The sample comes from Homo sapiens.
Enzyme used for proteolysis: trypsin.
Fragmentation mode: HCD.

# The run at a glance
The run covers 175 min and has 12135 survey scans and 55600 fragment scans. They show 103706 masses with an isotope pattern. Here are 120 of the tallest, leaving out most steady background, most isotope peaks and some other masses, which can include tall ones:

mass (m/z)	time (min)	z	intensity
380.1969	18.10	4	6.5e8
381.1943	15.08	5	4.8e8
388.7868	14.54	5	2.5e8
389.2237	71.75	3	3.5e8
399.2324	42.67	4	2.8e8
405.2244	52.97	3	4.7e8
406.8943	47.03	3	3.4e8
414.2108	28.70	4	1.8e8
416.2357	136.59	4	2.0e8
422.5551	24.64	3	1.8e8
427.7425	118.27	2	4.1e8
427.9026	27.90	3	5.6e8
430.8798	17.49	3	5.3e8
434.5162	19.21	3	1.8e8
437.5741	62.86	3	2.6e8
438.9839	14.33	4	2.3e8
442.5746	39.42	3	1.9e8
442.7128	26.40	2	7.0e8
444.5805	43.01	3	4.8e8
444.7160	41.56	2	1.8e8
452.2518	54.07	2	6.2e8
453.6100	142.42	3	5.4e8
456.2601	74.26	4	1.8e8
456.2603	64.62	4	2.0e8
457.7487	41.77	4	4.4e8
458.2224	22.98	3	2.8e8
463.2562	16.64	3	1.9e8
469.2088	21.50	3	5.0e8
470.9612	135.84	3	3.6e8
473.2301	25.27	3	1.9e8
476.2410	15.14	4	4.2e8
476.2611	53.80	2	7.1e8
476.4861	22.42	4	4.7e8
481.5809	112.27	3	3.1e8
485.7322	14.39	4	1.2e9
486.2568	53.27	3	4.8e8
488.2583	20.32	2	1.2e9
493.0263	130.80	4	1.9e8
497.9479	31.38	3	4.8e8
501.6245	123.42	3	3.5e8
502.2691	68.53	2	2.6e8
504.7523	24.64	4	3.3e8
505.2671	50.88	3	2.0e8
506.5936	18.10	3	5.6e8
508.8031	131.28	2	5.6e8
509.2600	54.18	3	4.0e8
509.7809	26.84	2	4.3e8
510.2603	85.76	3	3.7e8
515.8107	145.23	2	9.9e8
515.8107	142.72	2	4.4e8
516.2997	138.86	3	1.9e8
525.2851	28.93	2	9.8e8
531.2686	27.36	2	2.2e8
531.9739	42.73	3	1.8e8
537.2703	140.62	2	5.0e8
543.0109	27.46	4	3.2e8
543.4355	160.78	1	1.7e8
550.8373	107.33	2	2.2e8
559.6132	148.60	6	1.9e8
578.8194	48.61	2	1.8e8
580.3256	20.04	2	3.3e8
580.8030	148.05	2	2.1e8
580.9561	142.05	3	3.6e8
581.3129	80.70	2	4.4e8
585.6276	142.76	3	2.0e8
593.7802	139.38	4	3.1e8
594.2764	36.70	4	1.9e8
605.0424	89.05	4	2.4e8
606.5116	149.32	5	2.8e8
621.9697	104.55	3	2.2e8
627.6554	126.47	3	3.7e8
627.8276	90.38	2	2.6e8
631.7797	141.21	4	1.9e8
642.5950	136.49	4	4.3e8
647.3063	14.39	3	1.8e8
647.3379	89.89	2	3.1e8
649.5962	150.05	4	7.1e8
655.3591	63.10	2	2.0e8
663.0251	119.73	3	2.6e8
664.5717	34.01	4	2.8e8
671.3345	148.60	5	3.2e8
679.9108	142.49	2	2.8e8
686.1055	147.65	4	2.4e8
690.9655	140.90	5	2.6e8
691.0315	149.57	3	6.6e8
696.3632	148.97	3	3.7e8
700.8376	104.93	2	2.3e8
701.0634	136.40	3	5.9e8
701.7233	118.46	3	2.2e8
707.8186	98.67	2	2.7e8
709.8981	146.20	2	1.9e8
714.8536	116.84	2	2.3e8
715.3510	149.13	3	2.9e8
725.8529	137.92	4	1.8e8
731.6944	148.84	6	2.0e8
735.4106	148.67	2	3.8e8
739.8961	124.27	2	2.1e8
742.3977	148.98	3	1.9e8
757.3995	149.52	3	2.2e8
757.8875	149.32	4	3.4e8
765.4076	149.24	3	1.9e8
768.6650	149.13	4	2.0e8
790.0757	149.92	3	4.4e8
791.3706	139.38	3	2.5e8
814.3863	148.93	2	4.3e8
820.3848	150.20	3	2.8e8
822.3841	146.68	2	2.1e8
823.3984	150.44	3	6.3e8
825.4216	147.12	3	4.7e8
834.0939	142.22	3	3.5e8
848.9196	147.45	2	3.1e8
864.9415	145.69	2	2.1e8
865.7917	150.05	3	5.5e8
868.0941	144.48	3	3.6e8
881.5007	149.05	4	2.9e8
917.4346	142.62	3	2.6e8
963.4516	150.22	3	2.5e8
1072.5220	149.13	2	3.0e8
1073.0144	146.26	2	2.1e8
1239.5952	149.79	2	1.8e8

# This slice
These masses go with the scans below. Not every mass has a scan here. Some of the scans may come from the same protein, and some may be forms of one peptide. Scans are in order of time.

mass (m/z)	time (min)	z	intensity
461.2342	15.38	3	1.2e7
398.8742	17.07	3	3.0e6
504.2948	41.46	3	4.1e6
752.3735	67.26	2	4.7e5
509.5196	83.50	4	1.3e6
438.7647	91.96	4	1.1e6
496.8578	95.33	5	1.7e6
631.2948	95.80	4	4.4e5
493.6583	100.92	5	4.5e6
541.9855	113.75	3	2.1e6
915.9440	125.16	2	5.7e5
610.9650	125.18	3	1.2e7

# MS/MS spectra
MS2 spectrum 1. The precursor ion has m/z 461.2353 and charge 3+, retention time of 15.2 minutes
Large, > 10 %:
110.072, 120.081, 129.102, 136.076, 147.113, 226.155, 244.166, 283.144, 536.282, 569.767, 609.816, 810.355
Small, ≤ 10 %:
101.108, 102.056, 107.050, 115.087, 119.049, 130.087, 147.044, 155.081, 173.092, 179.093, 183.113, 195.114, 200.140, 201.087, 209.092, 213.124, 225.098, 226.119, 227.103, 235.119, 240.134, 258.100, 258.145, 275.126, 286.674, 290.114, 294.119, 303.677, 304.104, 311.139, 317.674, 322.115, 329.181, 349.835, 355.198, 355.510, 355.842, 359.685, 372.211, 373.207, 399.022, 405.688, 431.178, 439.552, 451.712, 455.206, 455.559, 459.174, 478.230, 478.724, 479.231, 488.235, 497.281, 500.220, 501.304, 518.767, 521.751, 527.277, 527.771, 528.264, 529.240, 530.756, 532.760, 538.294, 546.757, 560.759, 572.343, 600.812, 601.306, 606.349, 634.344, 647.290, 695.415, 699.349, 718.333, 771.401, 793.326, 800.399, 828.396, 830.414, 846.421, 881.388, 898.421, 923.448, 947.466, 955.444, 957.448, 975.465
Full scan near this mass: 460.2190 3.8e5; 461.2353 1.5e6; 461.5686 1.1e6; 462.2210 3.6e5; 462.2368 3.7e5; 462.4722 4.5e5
Interpreted peaks: imm K (101.108), imm E (102.056), imm F (120.081), y1-H2O (129.102), y1-NH3 (130.087), imm Y (136.076), y1 (147.113), internal-AK (200.140), internal-EP-H2O (209.092), y2-H2O (226.155), internal-EP (227.103), internal-KE-H2O (240.134), y2 (244.166), internal-KE (258.145), a2 (283.144), y5²⁺ (286.674), b2 (311.139), internal-AKE (329.181), y3-H2O (355.198), y3 (373.207), parent-NH3³⁺ (455.559), internal-NRND (500.220), y4 (501.304), y9-H2O²⁺ (527.277), y9-NH3²⁺ (527.771), y9²⁺ (536.282), b9-H2O²⁺ (560.759), b9²⁺ (569.767), y5 (572.343), y10-H2O²⁺ (600.812), y10-NH3²⁺ (601.306), y10²⁺ (609.816), b6-NH3 (793.326), b6 (810.355), b7 (881.388)
ID: YFNRNDAKEPK
Est. probability: 99%

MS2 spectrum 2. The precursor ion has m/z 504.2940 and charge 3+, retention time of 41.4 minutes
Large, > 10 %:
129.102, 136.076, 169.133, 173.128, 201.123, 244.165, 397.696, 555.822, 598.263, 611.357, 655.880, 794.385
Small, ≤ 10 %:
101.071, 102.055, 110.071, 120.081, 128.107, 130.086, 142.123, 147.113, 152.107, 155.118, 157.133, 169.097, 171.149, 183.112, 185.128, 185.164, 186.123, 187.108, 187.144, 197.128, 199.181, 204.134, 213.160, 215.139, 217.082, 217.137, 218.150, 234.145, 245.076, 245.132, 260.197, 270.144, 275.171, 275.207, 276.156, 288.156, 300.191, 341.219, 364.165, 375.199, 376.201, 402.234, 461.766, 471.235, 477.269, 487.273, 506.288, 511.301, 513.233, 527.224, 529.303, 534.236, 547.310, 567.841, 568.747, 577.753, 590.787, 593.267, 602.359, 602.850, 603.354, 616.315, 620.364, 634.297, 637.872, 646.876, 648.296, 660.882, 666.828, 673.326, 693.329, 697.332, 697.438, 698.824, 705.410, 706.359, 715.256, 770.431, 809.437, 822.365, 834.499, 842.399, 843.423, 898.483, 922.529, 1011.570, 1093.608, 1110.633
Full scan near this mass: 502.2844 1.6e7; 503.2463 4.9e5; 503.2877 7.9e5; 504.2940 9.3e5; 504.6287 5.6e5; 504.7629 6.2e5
Interpreted peaks: imm Q (101.071), imm H (110.071), internal-VS-H2O (169.097), a2 (173.128), b2-H2O (183.112), internal-LV-CO (185.164), internal-GK (186.123), internal-VS (187.108), b2 (201.123), internal-LV (213.160), y2 (218.150), b3-H2O (270.144), y3 (275.171), b3 (288.156), internal-VSL (300.191), internal-VLQ (341.219), y5 (477.269), y9²⁺ (506.288), y10-NH3²⁺ (547.310), y10²⁺ (555.822), y11-H2O²⁺ (603.354), y12-H2O²⁺ (646.876), y12²⁺ (655.880), y13²⁺ (705.410), y7 (770.431), y8 (898.483), y9 (1011.570), y10-NH3 (1093.608), y10 (1110.633)
ID: TVSLVLQRHTTGKA
Est. probability: 99%

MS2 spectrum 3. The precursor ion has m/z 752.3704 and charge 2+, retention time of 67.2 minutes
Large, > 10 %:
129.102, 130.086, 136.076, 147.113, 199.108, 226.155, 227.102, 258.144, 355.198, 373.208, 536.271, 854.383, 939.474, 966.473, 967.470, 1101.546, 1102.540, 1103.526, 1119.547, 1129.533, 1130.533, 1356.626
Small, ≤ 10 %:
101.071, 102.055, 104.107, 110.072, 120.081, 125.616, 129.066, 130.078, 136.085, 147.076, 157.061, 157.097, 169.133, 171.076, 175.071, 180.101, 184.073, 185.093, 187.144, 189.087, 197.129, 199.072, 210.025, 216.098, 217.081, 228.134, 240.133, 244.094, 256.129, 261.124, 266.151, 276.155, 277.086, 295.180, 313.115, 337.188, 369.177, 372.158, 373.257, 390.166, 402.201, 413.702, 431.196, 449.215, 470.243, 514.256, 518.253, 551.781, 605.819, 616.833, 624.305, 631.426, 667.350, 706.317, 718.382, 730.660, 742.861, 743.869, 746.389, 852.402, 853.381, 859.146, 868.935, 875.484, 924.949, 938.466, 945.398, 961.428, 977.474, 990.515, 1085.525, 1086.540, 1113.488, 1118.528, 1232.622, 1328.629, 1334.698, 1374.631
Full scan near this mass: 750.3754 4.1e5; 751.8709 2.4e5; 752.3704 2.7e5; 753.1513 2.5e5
Interpreted peaks: imm Q (101.071), imm E (102.055), imm F (120.081), y1-H2O (129.102), y1-NH3 (130.086), imm Y (136.076), y1 (147.113), y2-H2O (258.144), y2 (276.155), y3-H2O (355.198), internal-YPE-H2O (372.158), y3 (373.208), internal-YPE (390.166), b3 (449.215), y4 (536.271), b5 (706.317), parent-NH3²⁺ (742.861), b6 (853.381), b6+i (854.383), a7 (938.466), a7+i (939.474), b7 (966.473), b7+i (967.470), b8 (1129.533), b8+i (1130.533)
ID: YERQEFIYPEK with an M+2 precursor
Est. probability: 99%

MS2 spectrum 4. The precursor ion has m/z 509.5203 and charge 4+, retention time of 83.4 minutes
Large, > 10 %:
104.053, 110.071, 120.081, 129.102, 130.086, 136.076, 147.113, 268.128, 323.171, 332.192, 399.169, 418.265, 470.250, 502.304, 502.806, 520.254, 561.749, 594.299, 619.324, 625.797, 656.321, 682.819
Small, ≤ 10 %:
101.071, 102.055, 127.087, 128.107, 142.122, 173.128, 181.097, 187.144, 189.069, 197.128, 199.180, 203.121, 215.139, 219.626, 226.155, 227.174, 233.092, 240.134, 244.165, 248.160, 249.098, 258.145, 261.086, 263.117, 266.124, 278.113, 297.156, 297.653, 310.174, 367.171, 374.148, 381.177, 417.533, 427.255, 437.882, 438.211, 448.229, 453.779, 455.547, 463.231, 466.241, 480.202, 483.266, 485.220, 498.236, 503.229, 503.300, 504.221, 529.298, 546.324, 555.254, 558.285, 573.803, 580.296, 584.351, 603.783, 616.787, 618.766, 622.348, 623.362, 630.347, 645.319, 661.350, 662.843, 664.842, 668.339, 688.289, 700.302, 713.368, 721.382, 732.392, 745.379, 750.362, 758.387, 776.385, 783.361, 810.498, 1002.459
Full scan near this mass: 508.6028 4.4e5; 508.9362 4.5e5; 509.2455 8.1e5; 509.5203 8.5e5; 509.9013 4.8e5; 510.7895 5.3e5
Interpreted peaks: imm Q (101.071), imm E (102.055), imm H (110.071), y1-H2O (129.102), y1-NH3 (130.086), y1 (147.113), y2 (248.160), b2-NH3 (249.098), b2 (266.124), b5²⁺ (297.653), b3 (367.171), y4 (418.265), b4-H2O (448.229), b4 (466.241), y5-NH3 (529.298), y5 (546.324), b10²⁺ (573.803), b5 (594.299), b11²⁺ (630.347), y6 (661.350), y12²⁺ (664.842), y13²⁺ (721.382), b13²⁺ (745.379), y7 (776.385)
ID: HQTVQLPREGLDDQGLTK
Est. probability: 99%

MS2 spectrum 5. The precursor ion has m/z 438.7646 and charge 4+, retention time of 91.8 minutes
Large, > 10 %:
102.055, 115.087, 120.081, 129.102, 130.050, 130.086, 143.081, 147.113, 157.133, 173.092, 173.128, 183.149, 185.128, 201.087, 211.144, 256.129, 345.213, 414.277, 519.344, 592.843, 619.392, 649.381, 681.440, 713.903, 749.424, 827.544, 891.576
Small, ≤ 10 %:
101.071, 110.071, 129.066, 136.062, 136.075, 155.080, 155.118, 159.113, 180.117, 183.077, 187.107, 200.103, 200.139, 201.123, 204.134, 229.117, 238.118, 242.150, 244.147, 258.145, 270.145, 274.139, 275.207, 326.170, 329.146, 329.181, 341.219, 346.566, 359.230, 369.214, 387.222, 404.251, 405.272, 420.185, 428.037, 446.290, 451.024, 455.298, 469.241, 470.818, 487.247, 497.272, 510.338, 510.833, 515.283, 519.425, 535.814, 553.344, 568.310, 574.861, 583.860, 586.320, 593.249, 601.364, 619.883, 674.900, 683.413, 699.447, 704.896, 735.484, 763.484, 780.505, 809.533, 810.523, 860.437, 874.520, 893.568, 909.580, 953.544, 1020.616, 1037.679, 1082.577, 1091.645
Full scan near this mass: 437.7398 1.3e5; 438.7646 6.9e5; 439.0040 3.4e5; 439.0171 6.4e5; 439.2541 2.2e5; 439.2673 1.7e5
Interpreted peaks: imm Q (101.071), imm E (102.055), y1-H2O (129.102), y1-NH3 (130.086), y1 (147.113), a2 (159.113), b2 (187.107), b3-H2O (256.129), b3 (274.139), y2 (275.207), internal-QAE (329.146), internal-SLQ (329.181), y9³⁺ (346.566), a4 (359.230), b4-H2O (369.214), b4 (387.222), y7-H2O²⁺ (405.272), y7²⁺ (414.277), y8²⁺ (470.818), b5-H2O (497.272), y9-H2O²⁺ (510.338), y9-NH3²⁺ (510.833), b5 (515.283), y9²⁺ (519.344), internal-PRLSV (553.344), b6-H2O (568.310), y10-H2O²⁺ (574.861), y10²⁺ (583.860), b6 (586.320), y12-NH3²⁺ (674.900), internal-PRLSVK (681.440), y12²⁺ (683.413), y7-H2O (809.533), y7-NH3 (810.523), y7 (827.544), y9 (1037.679)
ID: VSSLQAEPLPRLSVKK
Est. probability: 99%

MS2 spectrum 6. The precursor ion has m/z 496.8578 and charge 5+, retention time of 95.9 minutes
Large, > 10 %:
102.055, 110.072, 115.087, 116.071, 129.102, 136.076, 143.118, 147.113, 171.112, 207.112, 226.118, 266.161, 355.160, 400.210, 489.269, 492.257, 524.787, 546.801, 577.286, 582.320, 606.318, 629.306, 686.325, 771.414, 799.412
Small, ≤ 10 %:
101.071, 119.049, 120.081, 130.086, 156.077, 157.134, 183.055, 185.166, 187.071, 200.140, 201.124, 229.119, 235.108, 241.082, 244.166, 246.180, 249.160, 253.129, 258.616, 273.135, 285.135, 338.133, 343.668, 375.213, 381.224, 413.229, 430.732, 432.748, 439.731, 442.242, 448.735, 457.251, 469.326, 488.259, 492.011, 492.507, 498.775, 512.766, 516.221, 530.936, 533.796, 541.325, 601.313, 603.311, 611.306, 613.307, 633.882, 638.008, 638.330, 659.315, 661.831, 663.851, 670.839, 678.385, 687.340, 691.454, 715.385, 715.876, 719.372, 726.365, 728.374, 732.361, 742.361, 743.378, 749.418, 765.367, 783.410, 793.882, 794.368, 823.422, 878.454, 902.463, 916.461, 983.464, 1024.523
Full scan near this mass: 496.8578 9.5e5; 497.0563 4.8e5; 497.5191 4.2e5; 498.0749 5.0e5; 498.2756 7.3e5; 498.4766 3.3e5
Interpreted peaks: imm Q (101.071), imm E (102.055), imm H (110.072), y1 (116.071), imm F (120.081), imm Y (136.076), a2 (143.118), b2 (171.112), internal-VE-CO (201.124), internal-YA-CO (207.112), internal-PQ (226.118), internal-VE (229.119), internal-YA (235.108), y2 (244.166), internal-KH (266.161), internal-HF (285.135), b6²⁺ (343.668), internal-PQE (355.160), y3 (381.224), b7²⁺ (400.210), internal-HFK (413.229), y7²⁺ (432.748), b8-H2O²⁺ (439.731), b4 (442.242), b8²⁺ (448.735), y8-H2O²⁺ (488.259), b9²⁺ (512.766), internal-DRPM[Oxidation] (516.221), internal-FKHK (541.325), y9²⁺ (546.801), b10²⁺ (577.286), y10²⁺ (582.320), y11²⁺ (663.851), b6 (686.325), y12-H2O²⁺ (719.372), y12²⁺ (728.374), a7 (771.414), b7 (799.412), b8-H2O (878.454), b9 (1024.523)
ID: AVDRPM[Oxidation]LPQEYAVEAHFKHKP with an M+1 precursor
Est. probability: 75%
Alternative assignments: AVDRP[Oxidation]MLPQEYAVEAHFKHKP with an M+1 precursor (25%)

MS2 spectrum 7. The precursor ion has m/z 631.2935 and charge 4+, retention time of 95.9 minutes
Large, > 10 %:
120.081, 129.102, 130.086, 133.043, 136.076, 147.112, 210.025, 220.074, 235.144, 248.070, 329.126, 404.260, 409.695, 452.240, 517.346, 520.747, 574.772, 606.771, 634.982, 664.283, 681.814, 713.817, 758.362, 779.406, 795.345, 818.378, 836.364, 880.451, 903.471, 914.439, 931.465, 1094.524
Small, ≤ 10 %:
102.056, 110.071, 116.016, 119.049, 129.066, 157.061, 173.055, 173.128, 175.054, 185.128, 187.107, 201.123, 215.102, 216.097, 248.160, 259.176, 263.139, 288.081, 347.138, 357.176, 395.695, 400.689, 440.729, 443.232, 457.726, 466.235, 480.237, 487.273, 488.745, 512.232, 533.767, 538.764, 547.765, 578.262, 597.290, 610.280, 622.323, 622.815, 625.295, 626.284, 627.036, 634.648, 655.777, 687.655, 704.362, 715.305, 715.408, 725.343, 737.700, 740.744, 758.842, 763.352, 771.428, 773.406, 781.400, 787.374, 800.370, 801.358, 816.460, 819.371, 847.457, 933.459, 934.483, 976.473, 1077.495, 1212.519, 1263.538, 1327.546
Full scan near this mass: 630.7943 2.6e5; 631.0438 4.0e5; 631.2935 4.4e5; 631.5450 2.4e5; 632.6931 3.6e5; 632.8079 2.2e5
Interpreted peaks: y1-H2O (129.102), y1-NH3 (130.086), a1 (133.043), imm Y (136.076), y1 (147.112), internal-DG (173.055), internal-SL-CO (173.128), internal-SV (187.107), internal-SL (201.123), internal-VD (215.102), a2 (220.074), internal-YV-CO (235.144), b2 (248.070), y2 (248.160), y4²⁺ (259.176), internal-YV (263.139), internal-DGD (288.081), b3-H2O (329.126), b3 (347.138), b6-H2O²⁺ (357.176), b7-H2O²⁺ (400.689), y3 (404.260), b7²⁺ (409.695), y7²⁺ (440.729), b8-NH3²⁺ (457.726), b8²⁺ (466.235), y8-CH4SO²⁺ (488.745), y8-NH3²⁺ (512.232), y4 (517.346), y8²⁺ (520.747), b9-H2O²⁺ (538.764), b9²⁺ (547.765), y10-CH4SO²⁺ (574.772), y9²⁺ (578.262), y10²⁺ (606.771), parent-H2O⁴⁺ (626.284), y11-NH3²⁺ (655.777), y11²⁺ (664.283), y12-CH4SO²⁺ (681.814), y17³⁺ (687.655), y12²⁺ (713.817), y6-CH4SO (715.408), y18³⁺ (725.343), y19³⁺ (758.362), y13-CH4SO²⁺ (763.352), y6 (779.406), y20³⁺ (787.374), y13²⁺ (795.345), b7-H2O (800.370), b7-NH3 (801.358), y7-CH4SO (816.460), b7 (818.378), y7 (880.451), a8 (903.471), b8-NH3 (914.439), b8 (931.465), b9-NH3 (1077.495), b9 (1094.524), y10 (1212.519), y11 (1327.546)
ID: C[Carbamidomethyl]SVIRDSLYVDGDC[Carbamidomethyl]TM[Oxidation]DIRTK with an M+2 precursor
Est. probability: 99%

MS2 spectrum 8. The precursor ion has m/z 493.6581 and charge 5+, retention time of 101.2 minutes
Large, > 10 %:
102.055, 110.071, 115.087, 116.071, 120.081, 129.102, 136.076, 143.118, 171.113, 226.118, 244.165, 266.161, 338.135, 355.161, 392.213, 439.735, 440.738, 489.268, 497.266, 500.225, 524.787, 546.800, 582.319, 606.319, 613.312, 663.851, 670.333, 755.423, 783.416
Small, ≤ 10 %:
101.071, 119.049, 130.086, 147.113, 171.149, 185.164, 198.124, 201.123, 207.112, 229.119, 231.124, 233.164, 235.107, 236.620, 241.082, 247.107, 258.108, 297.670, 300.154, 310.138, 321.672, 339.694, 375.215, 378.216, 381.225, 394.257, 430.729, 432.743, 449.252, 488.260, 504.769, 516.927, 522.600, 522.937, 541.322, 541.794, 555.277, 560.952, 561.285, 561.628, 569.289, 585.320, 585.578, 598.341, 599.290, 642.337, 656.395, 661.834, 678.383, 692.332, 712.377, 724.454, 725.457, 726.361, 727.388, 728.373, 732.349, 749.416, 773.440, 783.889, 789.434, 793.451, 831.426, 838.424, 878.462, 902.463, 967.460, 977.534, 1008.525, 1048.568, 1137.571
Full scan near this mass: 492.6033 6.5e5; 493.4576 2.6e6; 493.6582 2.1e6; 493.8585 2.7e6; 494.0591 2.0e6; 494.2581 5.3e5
Interpreted peaks: imm Q (101.071), imm E (102.055), imm H (110.071), y1 (116.071), imm F (120.081), imm Y (136.076), a2 (143.118), b2 (171.113), internal-PQ-CO (198.124), internal-VE-CO (201.123), internal-YA-CO (207.112), internal-PQ (226.118), internal-VE (229.119), internal-YA (235.107), y2 (244.165), internal-QE (258.108), internal-KH (266.161), internal-AVE (300.154), internal-PQE (355.161), y3 (381.225), b7²⁺ (392.213), internal-KHK (394.257), y7²⁺ (432.743), b8²⁺ (440.738), y8-H2O²⁺ (488.260), y8²⁺ (497.266), internal-DRPM (500.225), b9²⁺ (504.769), internal-FKHK (541.322), y9²⁺ (546.800), y14³⁺ (560.952), y14³⁺+i (561.285), b10²⁺ (569.289), y10²⁺ (582.319), a6 (642.337), y11²⁺ (663.851), b6 (670.333), y12²⁺ (728.373), a7 (755.423), b7 (783.416), y13-NH3²⁺ (783.889), y6 (793.451), b9 (1008.525), b10 (1137.571)
ID: AVDRPMLPQEYAVEAHFKHKP with an M+1 precursor
Est. probability: 99%

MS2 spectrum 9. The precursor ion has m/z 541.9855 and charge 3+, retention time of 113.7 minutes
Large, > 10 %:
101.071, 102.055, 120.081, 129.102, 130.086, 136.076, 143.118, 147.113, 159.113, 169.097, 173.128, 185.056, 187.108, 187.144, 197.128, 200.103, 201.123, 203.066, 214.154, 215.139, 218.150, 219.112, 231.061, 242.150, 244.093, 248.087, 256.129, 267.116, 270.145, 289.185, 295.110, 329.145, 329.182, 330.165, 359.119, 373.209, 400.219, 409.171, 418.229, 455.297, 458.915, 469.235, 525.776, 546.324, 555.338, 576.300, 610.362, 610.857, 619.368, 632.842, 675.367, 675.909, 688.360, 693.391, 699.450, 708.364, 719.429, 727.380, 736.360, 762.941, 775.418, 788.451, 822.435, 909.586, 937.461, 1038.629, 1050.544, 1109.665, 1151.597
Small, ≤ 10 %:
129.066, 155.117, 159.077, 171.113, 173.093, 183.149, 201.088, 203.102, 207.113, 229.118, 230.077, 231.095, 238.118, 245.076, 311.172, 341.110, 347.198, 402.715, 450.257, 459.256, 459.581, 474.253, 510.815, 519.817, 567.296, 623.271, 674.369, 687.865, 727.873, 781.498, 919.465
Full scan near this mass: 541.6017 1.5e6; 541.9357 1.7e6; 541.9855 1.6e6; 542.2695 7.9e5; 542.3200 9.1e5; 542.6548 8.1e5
Relative to scan 5, the neutral mass is about 128.09 Da lighter. Shared peaks include scan 5's b2 and y1. Shifted by that mass, divided by the ion's charge: scan 5's y7 to 699.450 (y6 here), y9 to 909.586 (y8 here), y9²⁺ to 455.297 (y8²⁺ here), y10²⁺ to 519.817 (y9²⁺ here), y12²⁺ to 619.368 (y11²⁺ here).
Interpreted peaks: imm Q (101.071), imm E (102.055), y1-H2O (129.102), y1-NH3 (130.086), y1 (147.113), a2 (159.113), b2-H2O (169.097), b2 (187.108), y4-NH3²⁺ (215.139), b3-H2O (256.129), internal-SLQ-H2O (311.172), internal-QAE (329.145), internal-SLQ (329.182), internal-SLQA (400.219), y8²⁺ (455.297), y9-H2O²⁺ (510.815), y9²⁺ (519.817), y10²⁺ (555.338), y11-H2O²⁺ (610.362), y11-NH3²⁺ (610.857), y11²⁺ (619.368), y12²⁺ (675.909), y6 (699.450), y13²⁺ (719.429), y14²⁺ (762.941), y8 (909.586), y9 (1038.629), y10 (1109.665)
ID: VSSLQAEPLPRLSVK
Est. probability: 99%
Likely interfering peptide: DDQITLDEFKEAAK/3 at m/z 541.60, with y2 (218.150), b2 (231.061), y3 (289.185), b3 (359.119), y4 (418.229), y5 (546.324), y6 (693.391), y7 (822.435), y8 (937.461), y9 (1050.544), y10 (1151.597)

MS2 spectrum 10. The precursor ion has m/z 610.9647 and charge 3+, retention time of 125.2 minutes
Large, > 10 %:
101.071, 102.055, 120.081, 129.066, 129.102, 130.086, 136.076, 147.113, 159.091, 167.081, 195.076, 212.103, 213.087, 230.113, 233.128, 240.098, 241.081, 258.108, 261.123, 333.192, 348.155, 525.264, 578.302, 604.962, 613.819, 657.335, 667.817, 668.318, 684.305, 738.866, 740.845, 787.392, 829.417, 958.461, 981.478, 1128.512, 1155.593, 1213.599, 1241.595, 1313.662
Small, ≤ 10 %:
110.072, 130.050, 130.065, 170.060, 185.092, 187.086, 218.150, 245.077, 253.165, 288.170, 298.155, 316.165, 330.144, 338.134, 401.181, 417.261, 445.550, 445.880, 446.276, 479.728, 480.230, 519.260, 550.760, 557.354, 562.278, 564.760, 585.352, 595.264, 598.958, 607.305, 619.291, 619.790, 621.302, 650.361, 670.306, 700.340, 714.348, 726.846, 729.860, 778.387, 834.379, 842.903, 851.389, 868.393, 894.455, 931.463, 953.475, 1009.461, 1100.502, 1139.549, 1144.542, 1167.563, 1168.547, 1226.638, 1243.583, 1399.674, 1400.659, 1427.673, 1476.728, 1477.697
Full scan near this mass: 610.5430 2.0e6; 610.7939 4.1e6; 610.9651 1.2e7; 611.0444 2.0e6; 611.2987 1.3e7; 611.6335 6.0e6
Interpreted peaks: a1 (101.071), imm E (102.055), imm F (120.081), internal-AG (129.066), y1-H2O (129.102), y1-NH3 (130.086), imm Y (136.076), y1 (147.113), imm W (159.091), a2 (230.113), internal-PY-CO (233.128), b2-H2O (240.098), b2-NH3 (241.081), b2 (258.108), internal-PY (261.123), y2-NH3 (316.165), internal-PYS-H2O (330.144), y2 (333.192), b3-NH3 (338.134), internal-PYS (348.155), y3 (446.276), y13³⁺ (525.264), y9²⁺ (578.302), parent-H2O³⁺ (604.962), y10²⁺ (613.819), y5 (650.361), y11²⁺ (657.335), b12-H2O²⁺ (684.305), y12-H2O²⁺ (729.860), y12²⁺ (738.866), b13-H2O²⁺ (740.845), y13-H2O²⁺ (778.387), y13²⁺ (787.392), b14-NH3²⁺ (834.379), y9 (1155.593), y10 (1226.638), y11 (1313.662), y12 (1476.728)
ID: QEPYSAGYREGFLWK
Est. probability: 99%
Likely interfering peptide: LRFPAEDEFPDLSAHNNHMAK/4 at m/z 610.54, with y2 (218.150), b3 (417.261), b5 (585.352), b7 (829.417), y7 (851.389), b8 (958.461), y9 (1009.461)

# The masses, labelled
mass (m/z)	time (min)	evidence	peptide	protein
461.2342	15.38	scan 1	YFNRNDAKEPK	ADAP1
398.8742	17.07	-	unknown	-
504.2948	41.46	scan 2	TVSLVLQRHTTGKA	ACBD6
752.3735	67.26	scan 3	YERQEFIYPEK with an M+2 precursor	ADAP1
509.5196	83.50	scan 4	HQTVQLPREGLDDQGLTK	PTBP2
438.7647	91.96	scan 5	VSSLQAEPLPRLSVKK	RAB3GAP2
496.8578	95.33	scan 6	AVDRPM[Oxidation]LPQEYAVEAHFKHKP with an M+1 precursor (site uncertain)	ADAP1
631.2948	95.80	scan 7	C[Carbamidomethyl]SVIRDSLYVDGDC[Carbamidomethyl]TM[Oxidation]DIRTK with an M+2 precursor	PFN2
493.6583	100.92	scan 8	AVDRPMLPQEYAVEAHFKHKP with an M+1 precursor	ADAP1
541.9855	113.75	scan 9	VSSLQAEPLPRLSVK	RAB3GAP2
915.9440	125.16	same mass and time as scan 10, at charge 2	QEPYSAGYREGFLWK	ADAP1
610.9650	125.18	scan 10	QEPYSAGYREGFLWK	ADAP1

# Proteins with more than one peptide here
- Scans 1, 3, 6, 8 and 10: 4 peptides of Arf-GAP with dual PH domain-containing protein 1 (ADAP1, O75689). These scans cover residues 113-138, 162-172 and 354-374 of its 374 residues.
- Scans 5 and 9: 2 peptides of Rab3 GTPase-activating protein non-catalytic subunit (RAB3GAP2, Q9H2M9). These scans cover residues 914-929 of its 1393 residues.